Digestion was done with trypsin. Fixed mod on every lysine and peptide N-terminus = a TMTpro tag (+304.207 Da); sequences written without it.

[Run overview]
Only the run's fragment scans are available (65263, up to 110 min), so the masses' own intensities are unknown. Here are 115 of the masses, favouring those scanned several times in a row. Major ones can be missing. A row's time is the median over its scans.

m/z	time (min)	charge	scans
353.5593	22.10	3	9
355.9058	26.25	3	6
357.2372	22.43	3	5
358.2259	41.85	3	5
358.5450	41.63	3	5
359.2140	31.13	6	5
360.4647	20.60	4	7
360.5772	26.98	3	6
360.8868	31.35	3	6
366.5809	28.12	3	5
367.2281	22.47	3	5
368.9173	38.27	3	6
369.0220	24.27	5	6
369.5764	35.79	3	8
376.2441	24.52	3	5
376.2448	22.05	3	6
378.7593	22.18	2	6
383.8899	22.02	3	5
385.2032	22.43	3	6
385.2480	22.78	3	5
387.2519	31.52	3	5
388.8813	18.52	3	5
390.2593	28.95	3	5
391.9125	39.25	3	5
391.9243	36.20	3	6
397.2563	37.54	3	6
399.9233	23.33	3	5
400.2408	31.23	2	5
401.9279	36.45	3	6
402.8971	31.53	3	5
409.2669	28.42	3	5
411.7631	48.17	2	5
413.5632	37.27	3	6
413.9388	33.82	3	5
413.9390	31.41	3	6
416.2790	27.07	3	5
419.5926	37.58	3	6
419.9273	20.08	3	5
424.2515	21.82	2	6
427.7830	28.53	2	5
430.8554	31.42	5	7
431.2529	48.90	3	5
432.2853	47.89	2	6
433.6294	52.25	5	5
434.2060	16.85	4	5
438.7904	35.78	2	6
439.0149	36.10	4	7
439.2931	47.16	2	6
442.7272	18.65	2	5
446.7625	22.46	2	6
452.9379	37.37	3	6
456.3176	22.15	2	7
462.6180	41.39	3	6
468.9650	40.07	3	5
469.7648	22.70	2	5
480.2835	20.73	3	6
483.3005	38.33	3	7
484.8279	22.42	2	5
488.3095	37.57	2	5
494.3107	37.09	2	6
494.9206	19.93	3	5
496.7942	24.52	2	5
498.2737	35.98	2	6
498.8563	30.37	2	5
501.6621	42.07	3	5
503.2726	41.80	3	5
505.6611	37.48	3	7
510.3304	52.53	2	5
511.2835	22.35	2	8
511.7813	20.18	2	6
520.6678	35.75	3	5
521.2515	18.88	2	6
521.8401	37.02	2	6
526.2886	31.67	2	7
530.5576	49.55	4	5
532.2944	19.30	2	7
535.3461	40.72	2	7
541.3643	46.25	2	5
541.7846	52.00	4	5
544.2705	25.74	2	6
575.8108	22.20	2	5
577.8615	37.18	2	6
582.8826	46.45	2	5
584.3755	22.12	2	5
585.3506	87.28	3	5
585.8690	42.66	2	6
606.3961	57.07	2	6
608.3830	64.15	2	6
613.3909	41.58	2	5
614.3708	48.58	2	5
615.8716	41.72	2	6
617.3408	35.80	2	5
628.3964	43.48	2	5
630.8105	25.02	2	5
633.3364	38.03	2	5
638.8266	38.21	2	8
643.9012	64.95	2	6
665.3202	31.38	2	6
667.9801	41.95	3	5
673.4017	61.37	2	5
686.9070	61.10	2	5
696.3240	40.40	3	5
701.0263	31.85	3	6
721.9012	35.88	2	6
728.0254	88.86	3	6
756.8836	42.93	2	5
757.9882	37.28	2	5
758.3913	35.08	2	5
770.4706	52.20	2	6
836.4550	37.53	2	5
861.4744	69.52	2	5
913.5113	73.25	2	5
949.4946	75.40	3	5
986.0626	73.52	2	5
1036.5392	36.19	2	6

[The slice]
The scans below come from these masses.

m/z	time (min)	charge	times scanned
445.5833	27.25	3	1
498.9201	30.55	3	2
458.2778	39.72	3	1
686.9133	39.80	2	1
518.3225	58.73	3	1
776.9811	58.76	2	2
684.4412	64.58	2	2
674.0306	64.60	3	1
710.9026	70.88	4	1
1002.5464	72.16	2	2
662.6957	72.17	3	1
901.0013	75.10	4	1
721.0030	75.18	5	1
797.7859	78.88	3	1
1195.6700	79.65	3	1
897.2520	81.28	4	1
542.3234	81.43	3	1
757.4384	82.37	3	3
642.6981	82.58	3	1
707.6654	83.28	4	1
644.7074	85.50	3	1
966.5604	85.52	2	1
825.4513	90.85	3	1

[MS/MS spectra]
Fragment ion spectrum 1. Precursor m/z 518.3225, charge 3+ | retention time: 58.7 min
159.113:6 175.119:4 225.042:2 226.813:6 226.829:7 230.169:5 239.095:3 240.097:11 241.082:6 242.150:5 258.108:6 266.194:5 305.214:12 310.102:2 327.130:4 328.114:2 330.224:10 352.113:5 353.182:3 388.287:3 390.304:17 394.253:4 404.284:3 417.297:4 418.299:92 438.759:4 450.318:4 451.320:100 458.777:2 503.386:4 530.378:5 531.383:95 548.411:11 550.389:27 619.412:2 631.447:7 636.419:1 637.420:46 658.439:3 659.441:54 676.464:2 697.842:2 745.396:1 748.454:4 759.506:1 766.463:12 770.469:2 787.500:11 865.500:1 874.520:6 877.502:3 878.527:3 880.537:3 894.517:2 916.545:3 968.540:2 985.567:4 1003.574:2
Interpreted peaks:
451.320 y1 +K
550.389 y2 +V
637.420 y3 +S
766.463 y4 +E
894.517 y5 +Q
418.299 b1 +I
531.383 b2 +L
659.441 b3 +Q
787.500 b4 +Q
916.545 b5 +E
1003.574 b6 +S
619.412 y3-H2O
748.454 y4-H2O
877.502 y5-NH3
438.759 y5-H2O 2+
770.469 b4-NH3
985.567 b6-H2O
390.304 a1
503.386 a2
631.447 a3
759.506 a4
240.097 QE-H2O internal
242.150 LQ internal
258.108 QE internal
305.214 cleaved tag
Leading candidate: ILQQESVK
Match probability: 99%

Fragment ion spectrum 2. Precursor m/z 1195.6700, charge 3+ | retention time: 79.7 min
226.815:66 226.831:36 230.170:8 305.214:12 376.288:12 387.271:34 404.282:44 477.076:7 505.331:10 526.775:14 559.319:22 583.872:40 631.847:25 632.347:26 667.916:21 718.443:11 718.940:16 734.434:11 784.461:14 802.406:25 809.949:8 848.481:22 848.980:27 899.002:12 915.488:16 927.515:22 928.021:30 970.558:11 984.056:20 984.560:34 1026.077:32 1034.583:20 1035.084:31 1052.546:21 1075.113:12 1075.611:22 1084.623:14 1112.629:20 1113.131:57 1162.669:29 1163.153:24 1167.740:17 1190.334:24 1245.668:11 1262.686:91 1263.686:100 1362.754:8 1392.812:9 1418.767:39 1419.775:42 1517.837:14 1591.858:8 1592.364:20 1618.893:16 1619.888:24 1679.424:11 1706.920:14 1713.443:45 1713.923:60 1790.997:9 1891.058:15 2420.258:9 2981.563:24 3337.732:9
Interpreted peaks:
387.271 y3 +VLR
559.319 y5 +GD
802.406 y7 +NE
915.488 y8 +I
1052.546 y9 +H
526.775 y9 2+
1262.686 y11 +PL
631.847 y11 2+
1418.767 y13 +GV
1517.837 y14 +V
1618.893 y15 +T
809.949 y15 2+
404.282 b1 +V
505.331 b2 +T
734.434 b5 +GAT
583.872 b6 2+ +K
667.916 b8 2+ +PA
718.443 b9 2+ +T
848.481 b11 2+ +ME
899.002 b12 2+ +T
927.515 b13 2+ +G
984.056 b14 2+ +L
1034.583 b15 2+ +T
1112.629 b17 2+ +VG
1245.668 y11-NH3
1026.077 b15-NH3 2+
1075.113 b16-H2O 2+
1075.611 b16-NH3 2+
376.288 a1
305.214 cleaved tag
632.347 y11 2+ isotope
718.940 b9 2+ isotope
848.980 b11 2+ isotope
928.021 b13 2+ isotope
984.560 b14 2+ isotope
1035.084 b15 2+ isotope
1263.686 y11 isotope
1419.775 y13 isotope
1619.888 y15 isotope
Leading candidate: VTGATKPATMETGLTVGVPLHINEGDVLR
Match probability: 99%

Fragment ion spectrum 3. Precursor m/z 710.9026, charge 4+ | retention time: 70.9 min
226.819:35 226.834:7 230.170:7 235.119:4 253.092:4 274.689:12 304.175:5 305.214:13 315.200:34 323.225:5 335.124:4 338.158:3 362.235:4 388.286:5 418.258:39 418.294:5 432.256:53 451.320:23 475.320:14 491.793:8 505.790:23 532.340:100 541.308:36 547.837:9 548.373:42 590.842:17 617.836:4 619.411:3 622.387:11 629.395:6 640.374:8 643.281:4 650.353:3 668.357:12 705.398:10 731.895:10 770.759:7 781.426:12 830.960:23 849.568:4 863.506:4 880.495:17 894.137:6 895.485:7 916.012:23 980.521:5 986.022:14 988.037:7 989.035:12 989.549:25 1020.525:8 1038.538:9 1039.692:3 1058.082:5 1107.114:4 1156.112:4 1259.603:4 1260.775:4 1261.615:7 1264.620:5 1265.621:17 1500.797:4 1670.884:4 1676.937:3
Interpreted peaks:
451.320 y1 +K
548.373 y2 +P
274.689 y2 2+
619.411 y3 +A
617.836 y8 2+
731.895 y10 2+ +LD
781.426 y11 2+ +V
830.960 y12 2+ +V
880.495 y13 2+ +V
916.012 y14 2+ +A
989.549 y15 2+ +F
1058.082 y16 2+ +H
532.340 b2 +NL
629.395 b3 +P
863.506 b5 +PH
432.256 b5 2+
505.790 b6 2+ +F
541.308 b7 2+ +A
590.842 b8 2+ +V
640.374 b9 2+ +V
235.119 PH internal
305.214 cleaved tag
Leading candidate: NLPPHFAVVVLDRDENTAPK
Match probability: 99%

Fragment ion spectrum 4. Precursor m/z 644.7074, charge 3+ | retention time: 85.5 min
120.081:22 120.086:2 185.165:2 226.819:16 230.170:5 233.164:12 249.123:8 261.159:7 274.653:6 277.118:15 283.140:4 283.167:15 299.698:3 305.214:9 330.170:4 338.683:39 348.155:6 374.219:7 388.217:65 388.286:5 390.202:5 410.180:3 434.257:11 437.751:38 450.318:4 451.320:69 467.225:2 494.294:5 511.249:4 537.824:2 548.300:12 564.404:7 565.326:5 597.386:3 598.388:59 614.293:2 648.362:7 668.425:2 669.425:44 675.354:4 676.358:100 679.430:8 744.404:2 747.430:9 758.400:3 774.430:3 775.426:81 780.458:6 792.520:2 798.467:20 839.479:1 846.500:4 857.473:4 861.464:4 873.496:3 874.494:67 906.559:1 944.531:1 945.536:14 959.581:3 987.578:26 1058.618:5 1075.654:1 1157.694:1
Interpreted peaks:
451.320 y1 +K
598.388 y2 +F
299.698 y2 2+
669.425 y3 +A
798.467 y4 +E
945.536 y5 +F
1058.618 y6 +L
1157.694 y7 +V
434.257 b1 +E
548.300 b2 +N
676.358 b3 +Q
775.426 b4 +V
874.494 b5 +V
987.578 b6 +L
780.458 y4-H2O
758.400 b4-NH3
857.473 b5-NH3
648.362 a3
747.430 a4
846.500 a5
959.581 a6
233.164 LF-CO internal
249.123 FE-CO internal
261.159 LF internal
277.118 FE internal
348.155 FEA internal
390.202 LFE internal
120.081 imm F
305.214 cleaved tag
Leading candidate: ENQVVLFEAFK
Match probability: 99%

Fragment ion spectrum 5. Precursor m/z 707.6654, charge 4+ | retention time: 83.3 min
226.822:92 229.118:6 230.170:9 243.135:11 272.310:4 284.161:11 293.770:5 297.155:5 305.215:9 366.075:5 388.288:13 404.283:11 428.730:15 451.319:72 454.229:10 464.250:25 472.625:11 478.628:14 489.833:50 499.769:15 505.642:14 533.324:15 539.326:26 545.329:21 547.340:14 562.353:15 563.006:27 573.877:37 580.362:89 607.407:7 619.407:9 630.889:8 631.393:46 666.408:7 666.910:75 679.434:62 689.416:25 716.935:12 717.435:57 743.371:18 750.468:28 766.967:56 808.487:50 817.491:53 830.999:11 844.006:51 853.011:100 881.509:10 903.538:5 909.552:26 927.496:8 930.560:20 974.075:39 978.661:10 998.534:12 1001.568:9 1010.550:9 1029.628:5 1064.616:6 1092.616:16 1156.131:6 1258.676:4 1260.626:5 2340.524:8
Interpreted peaks:
451.319 y1 +K
580.362 y2 +E
679.434 y3 +V
750.468 y4 +A
881.509 y5 +M
1010.550 y6 +E
978.661 b3 +LKQ
489.833 b3 2+
573.877 b5 2+ +PA
631.393 b6 2+ +N[Deamidated]
666.910 b7 2+ +A
717.435 b8 2+ +T
766.967 b9 2+ +V
817.491 b10 2+ +T
853.011 b11 2+ +A
909.552 b12 2+ +I
974.075 b13 2+ +E
562.353 y2-H2O
808.487 b10-H2O 2+
844.006 b11-H2O 2+
229.118 VE internal
243.135 IE internal
297.155 QPA internal
305.215 cleaved tag
Leading candidate: LKQPAN[Deamidated]ATVTAIEMAVEK
Match probability: 99%

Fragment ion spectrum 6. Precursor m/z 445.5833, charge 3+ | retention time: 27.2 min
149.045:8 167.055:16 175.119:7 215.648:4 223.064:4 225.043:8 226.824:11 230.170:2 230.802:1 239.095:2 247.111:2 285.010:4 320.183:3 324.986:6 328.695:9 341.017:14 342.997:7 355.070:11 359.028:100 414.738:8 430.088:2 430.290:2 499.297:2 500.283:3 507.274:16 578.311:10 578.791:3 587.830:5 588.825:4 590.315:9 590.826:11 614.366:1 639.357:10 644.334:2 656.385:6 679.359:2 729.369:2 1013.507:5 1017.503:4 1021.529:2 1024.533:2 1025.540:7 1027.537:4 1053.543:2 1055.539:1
Interpreted peaks:
175.119 y1 +R
430.290 y3 +VR
215.648 y3 2+
656.385 y5 +PE
328.695 y5 2+
414.738 y7 2+ +AT
507.274 b2 +SD
578.311 b3 +A
679.359 b4 +T
639.357 y5-NH3
320.183 y5-NH3 2+
Leading candidate: SDATPEVRR
Match probability: 98%

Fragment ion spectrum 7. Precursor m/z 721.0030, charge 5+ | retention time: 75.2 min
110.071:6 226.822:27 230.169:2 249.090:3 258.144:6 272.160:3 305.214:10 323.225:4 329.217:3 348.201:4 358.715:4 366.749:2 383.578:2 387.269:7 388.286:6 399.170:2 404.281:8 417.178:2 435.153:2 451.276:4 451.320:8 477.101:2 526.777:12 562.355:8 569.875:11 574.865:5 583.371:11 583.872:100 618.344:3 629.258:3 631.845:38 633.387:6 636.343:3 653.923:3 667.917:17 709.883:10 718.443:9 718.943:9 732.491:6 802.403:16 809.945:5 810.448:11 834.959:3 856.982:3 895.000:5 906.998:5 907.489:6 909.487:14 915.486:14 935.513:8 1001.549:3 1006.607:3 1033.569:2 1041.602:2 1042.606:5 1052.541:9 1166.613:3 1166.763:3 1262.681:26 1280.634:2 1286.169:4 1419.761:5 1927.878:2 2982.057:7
Against scan 2, this peptide measures about 15.99 Da heavier. Recurring here: that scan's y3, y7, y8, y9, y9 2+, y11, y11 2+ and y15 2+. Moved by the same mass, divided by the ion's charge: scan 2's b12 2+ to 906.998, b13 2+ to 935.513.
Interpreted peaks:
387.269 y3 +VLR
802.403 y7
915.486 y8 +I
1052.541 y9 +H
526.777 y9 2+
1262.681 y11 +PL
631.845 y11 2+
709.883 y13 2+ +GV
809.945 y15 2+ +TV
895.000 y17 2+ +GL
404.281 b1 +V
562.355 b3 +TG
633.387 b4 +A
583.872 b6 2+ +TK
667.917 b8 2+ +PA
718.443 b9 2+ +T
906.998 b12 2+ +M[Oxidation]ET
935.513 b13 2+ +G
574.865 b6-H2O 2+
1033.569 b15-H2O 2+
249.090 TM[Oxidation] internal
258.144 TVG internal
272.160 TGL internal
348.201 PLH internal
417.178 PATM[Oxidation] internal
435.153 M[Oxidation]ETG internal
110.071 imm H
305.214 cleaved tag
718.943 b9 2+ isotope
Leading candidate: VTGATKPATM[Oxidation]ETGLTVGVPLHINEGDVLR
Match probability: 99%

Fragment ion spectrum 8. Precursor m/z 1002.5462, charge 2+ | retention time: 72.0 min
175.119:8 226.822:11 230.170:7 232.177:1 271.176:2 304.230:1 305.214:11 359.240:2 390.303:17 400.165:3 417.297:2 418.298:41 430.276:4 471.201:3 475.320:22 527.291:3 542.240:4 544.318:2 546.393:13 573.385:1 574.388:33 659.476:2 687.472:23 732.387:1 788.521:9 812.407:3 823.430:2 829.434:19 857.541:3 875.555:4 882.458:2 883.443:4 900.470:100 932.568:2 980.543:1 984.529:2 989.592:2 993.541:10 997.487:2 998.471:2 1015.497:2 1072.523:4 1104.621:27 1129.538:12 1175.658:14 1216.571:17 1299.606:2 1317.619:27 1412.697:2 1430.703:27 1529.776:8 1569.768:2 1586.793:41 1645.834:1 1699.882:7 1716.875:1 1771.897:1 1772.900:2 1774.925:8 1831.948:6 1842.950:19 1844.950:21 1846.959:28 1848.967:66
Interpreted peaks:
175.119 y1 +R
359.240 y3 +AI
430.276 y4 +A
544.318 y5 +N
732.387 y7 +GM
829.434 y8 +P
900.470 y9 +A
1015.497 y10 +D
1072.523 y11 +G
1129.538 y12 +G
1216.571 y13 +S
1317.619 y14 +T
1430.703 y15 +L
1529.776 y16 +V
1586.793 y17 +G
418.298 b1 +I
475.320 b2 +G
574.388 b3 +V
687.472 b4 +L
788.521 b5 +T
875.555 b6 +S
932.568 b7 +G
989.592 b8 +G
1104.621 b9 +D
1175.658 b10 +A
1716.875 b16
271.176 y2-NH3
527.291 y5-NH3
812.407 y8-NH3
883.443 y9-NH3
997.487 y10-H2O
998.471 y10-NH3
1299.606 y14-H2O
1412.697 y15-H2O
1569.768 y17-NH3
857.541 b6-H2O
390.303 a1
546.393 a3
659.476 a4
993.541 precursor-H2O 2+
400.165 PGMN internal
471.201 PGMNA internal
542.240 PGMNAA internal
305.214 cleaved tag
Leading candidate: IGVLTSGGDAPGMNAAIR
Match probability: 99%

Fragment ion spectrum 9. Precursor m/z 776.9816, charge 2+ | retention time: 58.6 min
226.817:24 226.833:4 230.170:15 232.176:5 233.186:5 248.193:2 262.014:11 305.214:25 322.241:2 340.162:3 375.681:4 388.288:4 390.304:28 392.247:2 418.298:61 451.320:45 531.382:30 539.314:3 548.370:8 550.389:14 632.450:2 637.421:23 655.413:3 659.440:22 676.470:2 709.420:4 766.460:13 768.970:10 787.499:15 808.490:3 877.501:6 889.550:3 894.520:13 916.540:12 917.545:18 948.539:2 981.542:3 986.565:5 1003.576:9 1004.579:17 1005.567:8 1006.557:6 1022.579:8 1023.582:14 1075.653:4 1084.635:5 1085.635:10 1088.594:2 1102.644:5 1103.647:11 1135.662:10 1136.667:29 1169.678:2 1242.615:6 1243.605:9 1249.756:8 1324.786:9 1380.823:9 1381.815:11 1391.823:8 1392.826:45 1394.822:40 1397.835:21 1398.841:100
Same neutral mass as scan 1, at another charge and at about the same time. Shared peaks include that scan's b4, b5, b6, y1, y2, y3, y4 and y5.
Interpreted peaks:
451.320 y1 +K
550.389 y2 +V
637.421 y3 +S
766.460 y4 +E
894.520 y5 +Q
1022.579 y6 +Q
1135.662 y7 +L
418.298 b1 +I
531.382 b2 +L
659.440 b3 +Q
787.499 b4 +Q
916.540 b5 +E
1003.576 b6 +S
1102.644 b7 +V
877.501 y5-NH3
1084.635 b7-H2O
390.304 a1
305.214 cleaved tag
Leading candidate: ILQQESVK
Match probability: 99%

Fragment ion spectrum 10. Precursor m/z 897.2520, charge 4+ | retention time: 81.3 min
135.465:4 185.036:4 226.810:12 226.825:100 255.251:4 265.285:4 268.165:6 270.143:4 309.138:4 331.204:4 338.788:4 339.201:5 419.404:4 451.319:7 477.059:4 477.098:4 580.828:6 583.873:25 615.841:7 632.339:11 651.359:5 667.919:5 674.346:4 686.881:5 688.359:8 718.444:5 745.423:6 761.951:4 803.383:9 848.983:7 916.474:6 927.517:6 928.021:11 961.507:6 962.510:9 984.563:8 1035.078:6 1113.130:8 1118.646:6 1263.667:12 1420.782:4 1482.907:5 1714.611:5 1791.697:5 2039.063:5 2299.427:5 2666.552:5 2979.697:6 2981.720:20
Relative to scan 2, this peptide measures about 0.99 Da heavier. Shared peaks include scan 2's b6 2+, b8 2+, b9 2+ and b13 2+. Moved by the same mass, divided by the ion's charge: scan 2's y7 to 803.383, y8 to 916.474, y11 to 1263.667, y11 2+ to 632.339.
Interpreted peaks:
688.359 y6
803.383 y7 +N[Deamidated]
916.474 y8 +I
1263.667 y11 +PLH
632.339 y11 2+
583.873 b6 2+
667.919 b8 2+ +PA
718.444 b9 2+ +T
927.517 b13 2+
270.143 PAT internal
928.021 b13 2+ isotope
Leading candidate: VTGATKPATMETGLTVGVPLHIN[Deamidated]EGDVLR
Match probability: 90%

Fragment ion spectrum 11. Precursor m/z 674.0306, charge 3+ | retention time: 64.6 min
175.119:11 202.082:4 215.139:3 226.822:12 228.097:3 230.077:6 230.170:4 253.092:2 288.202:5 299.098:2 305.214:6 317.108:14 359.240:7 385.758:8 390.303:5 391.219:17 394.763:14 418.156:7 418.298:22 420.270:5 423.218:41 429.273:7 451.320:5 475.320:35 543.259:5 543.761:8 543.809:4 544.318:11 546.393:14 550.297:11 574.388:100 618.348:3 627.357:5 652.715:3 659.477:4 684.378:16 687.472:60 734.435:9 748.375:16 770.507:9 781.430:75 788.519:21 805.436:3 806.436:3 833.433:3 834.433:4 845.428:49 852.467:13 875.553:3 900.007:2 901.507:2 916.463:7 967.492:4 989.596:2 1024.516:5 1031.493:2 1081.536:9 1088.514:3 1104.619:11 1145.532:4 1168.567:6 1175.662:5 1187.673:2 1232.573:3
Compared with scan 8, this peptide measures about 15.99 Da heavier. Recurring here: that scan's b5, b6, b8, b9, b10, y1, y3 and y5. Shifted by that mass: scan 8's y7 to 748.375, y8 to 845.428, y9 to 916.463, y10 to 1031.493, y11 to 1088.514.
Interpreted peaks:
175.119 y1 +R
288.202 y2 +I
359.240 y3 +A
544.318 y5 +NA
748.375 y7 +GM[Oxidation]
845.428 y8 +P
423.218 y8 2+
916.463 y9 +A
1031.493 y10 +D
1088.514 y11 +G
1145.532 y12 +G
1232.573 y13 +S
418.298 b1 +I
475.320 b2 +G
574.388 b3 +V
687.472 b4 +L
788.519 b5 +T
875.553 b6 +S
989.596 b8 +GG
1104.619 b9 +D
1175.662 b10 +A
627.357 y6-CH4SO
684.378 y7-CH4SO
781.430 y8-CH4SO
391.219 y8-CH4SO 2+
852.467 y9-CH4SO
967.492 y10-CH4SO
1024.516 y11-CH4SO
1081.536 y12-CH4SO
1168.567 y13-CH4SO
770.507 b5-H2O
390.303 a1
546.393 a3
659.477 a4
202.082 SGG internal
215.139 LT internal
230.077 GGD internal
317.108 SGGD internal
305.214 cleaved tag
Leading candidate: IGVLTSGGDAPGM[Oxidation]NAAIR
Match probability: 99%

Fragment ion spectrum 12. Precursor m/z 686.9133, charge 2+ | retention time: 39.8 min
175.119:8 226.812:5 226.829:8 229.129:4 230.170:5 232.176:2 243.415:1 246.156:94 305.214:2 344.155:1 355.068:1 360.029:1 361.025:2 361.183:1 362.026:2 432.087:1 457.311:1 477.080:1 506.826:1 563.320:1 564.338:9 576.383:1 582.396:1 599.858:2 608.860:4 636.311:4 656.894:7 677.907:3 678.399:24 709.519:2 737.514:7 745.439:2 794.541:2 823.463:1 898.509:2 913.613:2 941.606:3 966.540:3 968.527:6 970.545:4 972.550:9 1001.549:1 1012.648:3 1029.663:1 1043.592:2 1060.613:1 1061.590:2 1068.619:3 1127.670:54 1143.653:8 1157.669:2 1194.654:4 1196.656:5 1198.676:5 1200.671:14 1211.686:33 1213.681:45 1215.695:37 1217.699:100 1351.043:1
Interpreted peaks:
175.119 y1 +R
246.156 y2 +A
361.183 y3 +D
636.311 y6 +GFA
737.514 b1 +K
794.541 b2 +G
941.606 b3 +F
1012.648 b4 +A
506.826 b4 2+
1127.670 b5 +D
564.338 b5 2+
599.858 b6 2+ +A
229.129 y2-NH3
344.155 y3-NH3
709.519 a1
913.613 a3
677.907 precursor-H2O 2+
678.399 precursor-NH3 2+
305.214 cleaved tag
Leading candidate: KGFADAR
Match probability: 99%

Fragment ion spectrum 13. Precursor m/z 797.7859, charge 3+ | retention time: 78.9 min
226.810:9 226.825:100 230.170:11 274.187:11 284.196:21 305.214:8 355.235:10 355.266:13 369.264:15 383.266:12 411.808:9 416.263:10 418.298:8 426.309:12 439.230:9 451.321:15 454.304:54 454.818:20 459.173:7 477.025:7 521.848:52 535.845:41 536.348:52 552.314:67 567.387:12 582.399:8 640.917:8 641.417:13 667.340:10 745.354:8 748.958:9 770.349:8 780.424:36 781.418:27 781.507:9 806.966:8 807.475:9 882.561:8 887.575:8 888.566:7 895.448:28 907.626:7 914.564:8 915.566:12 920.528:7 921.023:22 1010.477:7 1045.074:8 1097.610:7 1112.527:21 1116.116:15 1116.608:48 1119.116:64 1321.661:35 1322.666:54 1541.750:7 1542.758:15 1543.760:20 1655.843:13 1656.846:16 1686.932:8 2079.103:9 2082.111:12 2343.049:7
Interpreted peaks:
439.230 y3 +YTR
552.314 y4 +I
667.340 y5 +D
780.424 y6 +L
895.448 y7 +D
1010.477 y8 +D
1321.661 y11 +PIT
1541.750 y13 +GY
369.264 b1 2+ +K
907.626 b3 +LG
535.845 b4 2+ +Y
640.917 b6 2+ +PI
748.958 b8 2+ +TD
920.528 b11 2+ +DLD
459.173 DDLD internal
305.214 cleaved tag
536.348 b4 2+ isotope
1322.666 y11 isotope
Leading candidate: KLGYPITDDLDIYTR
Match probability: 99%

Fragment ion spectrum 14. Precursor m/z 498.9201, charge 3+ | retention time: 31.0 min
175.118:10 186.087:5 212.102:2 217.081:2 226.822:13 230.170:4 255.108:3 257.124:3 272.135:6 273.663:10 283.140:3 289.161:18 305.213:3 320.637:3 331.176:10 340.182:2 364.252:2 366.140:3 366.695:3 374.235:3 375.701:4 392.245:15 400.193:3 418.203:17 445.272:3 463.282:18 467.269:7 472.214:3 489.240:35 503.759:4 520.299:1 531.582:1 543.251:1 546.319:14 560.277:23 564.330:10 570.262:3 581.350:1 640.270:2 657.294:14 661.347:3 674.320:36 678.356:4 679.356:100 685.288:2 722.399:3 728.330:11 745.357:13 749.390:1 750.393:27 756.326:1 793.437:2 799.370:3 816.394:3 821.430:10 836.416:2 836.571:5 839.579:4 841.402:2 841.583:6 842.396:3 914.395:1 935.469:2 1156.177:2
Interpreted peaks:
175.118 y1 +R
289.161 y2 +N
418.203 y3 +Q[Deamidated]
489.240 y4 +A
560.277 y5 +A
674.320 y6 +N
745.357 y7 +A
816.394 y8 +A
392.245 b1 +S
463.282 b2 +A
564.330 b3 +T
679.356 b4 +D
750.393 b5 +A
821.430 b6 +A
935.469 b7 +N
272.135 y2-NH3
400.193 y3-H2O
472.214 y4-NH3
543.251 y5-NH3
657.294 y6-NH3
728.330 y7-NH3
799.370 y8-NH3
914.395 y9-NH3
445.272 b2-H2O
546.319 b3-H2O
661.347 b4-H2O
364.252 a1
722.399 a5
793.437 a6
186.087 AN internal
217.081 TD internal
257.124 AAN internal
305.213 cleaved tag
Leading candidate: SATDAANAAQ[Deamidated]NR
Match probability: 98%

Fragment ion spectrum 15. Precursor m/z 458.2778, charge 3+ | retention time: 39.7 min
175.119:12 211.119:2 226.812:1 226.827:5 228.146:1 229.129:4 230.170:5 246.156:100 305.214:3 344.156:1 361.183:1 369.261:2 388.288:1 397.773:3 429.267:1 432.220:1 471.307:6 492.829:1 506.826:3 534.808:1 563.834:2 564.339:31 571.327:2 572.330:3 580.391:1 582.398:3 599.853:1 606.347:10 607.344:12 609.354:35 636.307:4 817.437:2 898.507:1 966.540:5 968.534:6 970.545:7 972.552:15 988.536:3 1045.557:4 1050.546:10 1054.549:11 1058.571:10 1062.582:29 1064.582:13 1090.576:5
Same neutral mass as scan 12, in a different charge state and at about the same time. Shared peaks include that scan's b4 2+, b5 2+, b6 2+, y1, y2, y3 and y6.
Interpreted peaks:
175.119 y1 +R
246.156 y2 +A
361.183 y3 +D
432.220 y4 +A
636.307 y6 +GF
369.261 b1 2+ +K
397.773 b2 2+ +G
471.307 b3 2+ +F
506.826 b4 2+ +A
564.339 b5 2+ +D
599.853 b6 2+ +A
228.146 y2-H2O
229.129 y2-NH3
344.156 y3-NH3
305.214 cleaved tag
Leading candidate: KGFADAR
Match probability: 99%

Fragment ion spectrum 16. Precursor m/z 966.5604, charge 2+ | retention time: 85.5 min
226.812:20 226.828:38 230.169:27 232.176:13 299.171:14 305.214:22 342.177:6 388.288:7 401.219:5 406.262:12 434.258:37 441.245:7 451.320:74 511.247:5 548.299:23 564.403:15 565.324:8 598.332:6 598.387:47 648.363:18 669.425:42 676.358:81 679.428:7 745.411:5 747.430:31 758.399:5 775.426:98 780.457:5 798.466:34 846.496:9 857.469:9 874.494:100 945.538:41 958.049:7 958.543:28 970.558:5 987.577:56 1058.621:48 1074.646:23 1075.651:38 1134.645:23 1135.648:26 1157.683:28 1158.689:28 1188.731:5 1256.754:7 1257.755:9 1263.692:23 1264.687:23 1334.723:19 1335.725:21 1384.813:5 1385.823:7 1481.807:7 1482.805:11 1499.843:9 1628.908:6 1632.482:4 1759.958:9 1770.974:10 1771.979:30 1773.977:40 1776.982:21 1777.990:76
The same neutral mass as scan 4, at another charge and at about the same time. Shared peaks include that scan's b6, y1, y2, y3, y4, y5, y6 and y7.
Interpreted peaks:
451.320 y1 +K
598.387 y2 +F
669.425 y3 +A
798.466 y4 +E
945.538 y5 +F
1058.621 y6 +L
1157.683 y7 +V
1256.754 y8 +V
1384.813 y9 +Q
434.258 b1 +E
548.299 b2 +N
676.358 b3 +Q
775.426 b4 +V
874.494 b5 +V
987.577 b6 +L
1134.645 b7 +F
1263.692 b8 +E
1334.723 b9 +A
780.457 y4-H2O
758.399 b4-NH3
857.469 b5-NH3
970.558 b6-NH3
406.262 a1
648.363 a3
747.430 a4
846.496 a5
958.049 precursor-NH3 2+
342.177 NQV internal
441.245 NQVV internal
305.214 cleaved tag
1135.648 b7 isotope
1158.689 y7 isotope
1257.755 y8 isotope
1264.687 b8 isotope
1335.725 b9 isotope
1385.823 y9 isotope
Leading candidate: ENQVVLFEAFK
Match probability: 99%

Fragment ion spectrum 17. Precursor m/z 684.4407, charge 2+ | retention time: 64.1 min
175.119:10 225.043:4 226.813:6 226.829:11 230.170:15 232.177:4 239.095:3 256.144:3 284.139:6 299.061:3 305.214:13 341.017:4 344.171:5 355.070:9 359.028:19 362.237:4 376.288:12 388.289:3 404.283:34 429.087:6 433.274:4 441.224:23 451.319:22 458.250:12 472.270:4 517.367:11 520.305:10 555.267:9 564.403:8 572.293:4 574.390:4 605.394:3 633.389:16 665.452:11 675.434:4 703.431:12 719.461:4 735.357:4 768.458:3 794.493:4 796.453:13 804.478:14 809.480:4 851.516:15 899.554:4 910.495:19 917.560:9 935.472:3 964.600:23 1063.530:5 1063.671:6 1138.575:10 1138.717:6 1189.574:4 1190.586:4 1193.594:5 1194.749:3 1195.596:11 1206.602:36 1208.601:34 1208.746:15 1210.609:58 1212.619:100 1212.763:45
Interpreted peaks:
451.319 y1 +K
564.403 y2 +I
665.452 y3 +T
794.493 y4 +E
851.516 y5 +G
964.600 y6 +L
404.283 b1 +V
517.367 b2 +L
574.390 b3 +G
703.431 b4 +E
804.478 b5 +T
917.560 b6 +I
899.554 b6-H2O
376.288 a1
675.434 precursor-H2O 2+
305.214 cleaved tag
Leading candidate: VLGETIK
Match probability: 99%
Further peaks fit a co-eluting peptide: GASIYNPWR/2 at m/z 684.37, with y1 175.119, b2 433.274, y3 458.250, b3 520.305, y4 572.293, b4 633.389, y5 735.357, b5 796.453, b6 910.495, y7 935.472

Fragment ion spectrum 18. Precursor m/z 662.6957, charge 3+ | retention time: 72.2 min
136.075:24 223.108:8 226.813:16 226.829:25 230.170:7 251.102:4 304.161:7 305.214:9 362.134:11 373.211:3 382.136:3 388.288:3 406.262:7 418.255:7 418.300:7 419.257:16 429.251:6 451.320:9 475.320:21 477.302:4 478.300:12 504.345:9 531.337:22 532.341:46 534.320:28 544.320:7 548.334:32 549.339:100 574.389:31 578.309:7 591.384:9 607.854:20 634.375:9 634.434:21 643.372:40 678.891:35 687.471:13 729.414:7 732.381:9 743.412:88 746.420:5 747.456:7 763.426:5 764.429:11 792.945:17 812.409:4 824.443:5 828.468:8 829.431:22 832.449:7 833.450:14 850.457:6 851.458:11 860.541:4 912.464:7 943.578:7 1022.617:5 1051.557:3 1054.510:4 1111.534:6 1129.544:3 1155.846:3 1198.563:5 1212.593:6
Interpreted peaks:
544.320 y5
732.381 y7 +GM
829.431 y8 +P
1054.510 y11 +GD[Dehydrated]A
1111.534 y12 +G
1198.563 y13 +S
418.300 b1 +I
475.320 b2 +G
574.389 b3 +V
687.471 b4 +L
812.409 y8-NH3
305.214 cleaved tag
Leading candidate: IGVLTSGGD[Dehydrated]APGMNAAIR
Match probability: 30%
Also possible: IGVLTS[Dehydrated]GGDAPGMNAAIR (5%); another sequence or form (65%)

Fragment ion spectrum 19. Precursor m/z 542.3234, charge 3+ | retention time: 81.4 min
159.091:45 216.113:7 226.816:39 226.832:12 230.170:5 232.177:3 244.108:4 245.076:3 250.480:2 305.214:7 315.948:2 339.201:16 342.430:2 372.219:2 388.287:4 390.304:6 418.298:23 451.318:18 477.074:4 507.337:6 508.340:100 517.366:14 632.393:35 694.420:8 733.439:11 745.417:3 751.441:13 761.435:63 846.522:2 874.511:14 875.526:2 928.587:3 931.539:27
Interpreted peaks:
451.318 y1 +K
508.340 y2 +G
694.420 y3 +W
751.441 y4 +G
418.298 b1 +I
517.366 b2 +V
632.393 b3 +D
761.435 b4 +E
874.511 b5 +L
931.539 b6 +G
339.201 y3-NH3 2+
390.304 a1
733.439 a4
846.522 a5
216.113 GW-CO internal
244.108 GW internal
245.076 DE internal
159.091 imm W
305.214 cleaved tag
Leading candidate: IVDELGWGK
Match probability: 99%

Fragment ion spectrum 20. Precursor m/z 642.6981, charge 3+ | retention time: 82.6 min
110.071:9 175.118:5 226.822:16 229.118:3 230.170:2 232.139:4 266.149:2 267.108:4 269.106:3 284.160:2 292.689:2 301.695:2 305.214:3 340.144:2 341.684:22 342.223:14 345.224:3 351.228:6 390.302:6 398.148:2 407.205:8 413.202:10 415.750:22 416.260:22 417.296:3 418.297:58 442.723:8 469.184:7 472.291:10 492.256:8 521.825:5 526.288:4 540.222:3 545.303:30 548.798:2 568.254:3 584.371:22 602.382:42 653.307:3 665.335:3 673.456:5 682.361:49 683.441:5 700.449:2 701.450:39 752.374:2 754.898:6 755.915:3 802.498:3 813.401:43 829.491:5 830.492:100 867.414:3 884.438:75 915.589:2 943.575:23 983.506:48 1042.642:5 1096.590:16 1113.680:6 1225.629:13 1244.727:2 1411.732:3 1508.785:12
Interpreted peaks:
175.118 y1 +R
232.139 y2 +G
345.224 y3 +L
416.260 y4 +A
545.303 y5 +E
682.361 y6 +H
341.684 y6 2+
813.401 y7 +M
407.205 y7 2+
884.438 y8 +A
442.723 y8 2+
983.506 y9 +V
492.256 y9 2+
1096.590 y10 +I
548.798 y10 2+
1225.629 y11 +E
1411.732 y13 +SV
1508.785 y14 +P
754.898 y14 2+
418.297 b1 +L
602.382 b3 +PS
701.450 b4 +V
830.492 b5 +E
943.575 b6 +I
1042.642 b7 +V
1113.680 b8 +A
1244.727 b9 +M
755.915 b11 2+ +HE
665.335 y6-NH3
867.414 y8-NH3
584.371 b3-H2O
683.441 b4-H2O
390.302 a1
673.456 a4
802.498 a5
229.118 VE internal
266.149 PSV-H2O internal
267.108 HE internal
269.106 MH internal
284.160 PSV internal
340.144 AMH internal
398.148 MHE internal
413.202 PSVE internal
469.184 AMHE internal
526.288 PSVEI internal
110.071 imm H
305.214 cleaved tag
Leading candidate: LPSVEIVAMHEALGR
Match probability: 99%

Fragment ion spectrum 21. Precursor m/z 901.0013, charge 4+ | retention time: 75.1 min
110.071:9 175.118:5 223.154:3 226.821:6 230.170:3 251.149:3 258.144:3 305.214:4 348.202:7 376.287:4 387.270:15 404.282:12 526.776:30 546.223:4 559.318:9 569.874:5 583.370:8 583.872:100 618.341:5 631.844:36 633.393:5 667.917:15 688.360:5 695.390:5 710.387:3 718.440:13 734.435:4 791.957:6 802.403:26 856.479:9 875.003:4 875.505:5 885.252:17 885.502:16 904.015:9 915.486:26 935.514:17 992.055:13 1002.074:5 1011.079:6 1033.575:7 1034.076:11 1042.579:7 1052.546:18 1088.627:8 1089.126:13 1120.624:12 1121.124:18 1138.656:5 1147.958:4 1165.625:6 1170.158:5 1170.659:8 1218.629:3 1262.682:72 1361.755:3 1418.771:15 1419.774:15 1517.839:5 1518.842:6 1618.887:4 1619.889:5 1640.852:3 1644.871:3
The same neutral mass as scan 7, at another charge and at about the same time. The peaks in common include that scan's b13 2+, y3, y7, y8, y9, y9 2+, y11 and y11 2+.
Interpreted peaks:
175.118 y1 +R
387.270 y3 +VL
559.318 y5 +GD
688.360 y6 +E
802.403 y7 +N
915.486 y8 +I
1052.546 y9 +H
526.776 y9 2+
1165.625 y10 +L
1262.682 y11 +P
631.844 y11 2+
1361.755 y12 +V
1418.771 y13 +G
1517.839 y14 +V
1618.887 y15 +T
404.282 b1 +V
633.393 b4 +TGA
734.435 b5 +T
583.872 b6 2+ +K
667.917 b8 2+ +PA
718.440 b9 2+ +T
791.957 b10 2+ +M[Oxidation]
856.479 b11 2+ +E
935.514 b13 2+ +TG
992.055 b14 2+ +L
1042.579 b15 2+ +T
1120.624 b17 2+ +VG
1170.158 b18 2+ +V
1033.575 b15-H2O 2+
376.287 a1
223.154 LH-CO internal
251.149 LH internal
258.144 TVG internal
348.202 PLH internal
546.223 PATM[Oxidation]E internal
110.071 imm H
305.214 cleaved tag
1034.076 b15-H2O 2+ isotope
1121.124 b17 2+ isotope
1170.659 b18 2+ isotope
1419.774 y13 isotope
1518.842 y14 isotope
1619.889 y15 isotope
Leading candidate: VTGATKPATM[Oxidation]ETGLTVGVPLHINEGDVLR
Match probability: 99%

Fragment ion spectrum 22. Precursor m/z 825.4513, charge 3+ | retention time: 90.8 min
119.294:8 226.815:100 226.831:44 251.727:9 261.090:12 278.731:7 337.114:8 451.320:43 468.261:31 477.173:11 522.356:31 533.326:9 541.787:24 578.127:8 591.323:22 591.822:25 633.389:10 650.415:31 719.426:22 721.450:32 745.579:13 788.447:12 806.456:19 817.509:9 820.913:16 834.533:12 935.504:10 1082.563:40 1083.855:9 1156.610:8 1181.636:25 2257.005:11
Interpreted peaks:
451.320 y1 +K
522.356 y2 +A
650.415 y3 +Q
721.450 y4 +A
834.533 y5 +L
533.326 b2 +ID
719.426 b4 +SV
806.456 b5 +S
1082.563 b7 +FE
1181.636 b8 +V
633.389 y3-NH3
817.509 y5-NH3
788.447 b5-H2O
935.504 b6-H2O
261.090 ME internal
Leading candidate: IDSVSFEVMEQALAQAK
Match probability: 99%

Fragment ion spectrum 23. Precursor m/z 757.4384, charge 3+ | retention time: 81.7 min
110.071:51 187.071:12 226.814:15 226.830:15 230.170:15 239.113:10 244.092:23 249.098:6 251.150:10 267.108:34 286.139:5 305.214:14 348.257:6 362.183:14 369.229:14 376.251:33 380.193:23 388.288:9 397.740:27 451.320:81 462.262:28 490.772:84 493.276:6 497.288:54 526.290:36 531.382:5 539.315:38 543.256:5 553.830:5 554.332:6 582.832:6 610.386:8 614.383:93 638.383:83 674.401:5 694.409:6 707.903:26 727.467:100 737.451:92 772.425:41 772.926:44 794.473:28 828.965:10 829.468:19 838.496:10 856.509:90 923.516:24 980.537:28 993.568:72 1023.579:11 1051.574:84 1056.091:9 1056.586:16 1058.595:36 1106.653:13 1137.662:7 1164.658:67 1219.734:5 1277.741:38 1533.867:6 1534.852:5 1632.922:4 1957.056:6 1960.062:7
Interpreted peaks:
451.320 y1 +K
614.383 y2 +Y
727.467 y3 +L
856.509 y4 +E
993.568 y5 +H
497.288 y5 2+
1106.653 y6 +I
553.830 y6 2+
1219.734 y7 +L
674.401 y9 2+ +GA
1533.867 y11 +GE
1632.922 y12 +V
376.251 b1 +A
539.315 b2 +Y
638.383 b3 +V
737.451 b4 +V
794.473 b5 +G
923.516 b6 +E
980.537 b7 +G
1051.574 b8 +A
1164.658 b9 +L
1277.741 b10 +I
707.903 b11 2+ +H
772.425 b12 2+ +E
828.965 b13 2+ +L
838.496 y4-H2O
348.257 a1
610.386 a3
1023.579 a8
187.071 GE internal
239.113 HE-CO internal
244.092 GEG internal
249.098 HE-H2O internal
251.150 IH internal
267.108 HE internal
286.139 VGE internal
362.183 IHE-H2O internal
380.193 IHE internal
493.276 LIHE internal
543.256 HELY internal
110.071 imm H
305.214 cleaved tag
554.332 y6 2+ isotope
772.926 b12 2+ isotope
829.468 b13 2+ isotope
Leading candidate: AYVVGEGALIHELYK
Match probability: 99%

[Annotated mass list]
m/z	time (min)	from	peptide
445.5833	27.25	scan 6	SDATPEVRR
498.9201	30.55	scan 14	SATDAANAAQ[Deamidated]NR
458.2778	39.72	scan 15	KGFADAR
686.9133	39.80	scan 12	KGFADAR
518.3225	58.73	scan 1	ILQQESVK
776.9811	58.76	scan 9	ILQQESVK
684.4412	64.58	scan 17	VLGETIK
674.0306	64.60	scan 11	IGVLTSGGDAPGM[Oxidation]NAAIR
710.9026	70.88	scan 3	NLPPHFAVVVLDRDENTAPK
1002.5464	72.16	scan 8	IGVLTSGGDAPGMNAAIR
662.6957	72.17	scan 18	IGVLTSGGD[Dehydrated]APGMNAAIR (only a guess)
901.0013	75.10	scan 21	VTGATKPATM[Oxidation]ETGLTVGVPLHINEGDVLR
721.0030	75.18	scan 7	VTGATKPATM[Oxidation]ETGLTVGVPLHINEGDVLR
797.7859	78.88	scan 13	KLGYPITDDLDIYTR
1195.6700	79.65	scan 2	VTGATKPATMETGLTVGVPLHINEGDVLR
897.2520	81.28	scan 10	VTGATKPATMETGLTVGVPLHIN[Deamidated]EGDVLR
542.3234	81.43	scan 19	IVDELGWGK
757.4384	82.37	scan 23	AYVVGEGALIHELYK
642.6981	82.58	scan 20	LPSVEIVAMHEALGR
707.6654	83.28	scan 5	LKQPAN[Deamidated]ATVTAIEMAVEK
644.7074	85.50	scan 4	ENQVVLFEAFK
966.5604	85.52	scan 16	ENQVVLFEAFK
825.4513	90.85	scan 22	IDSVSFEVMEQALAQAK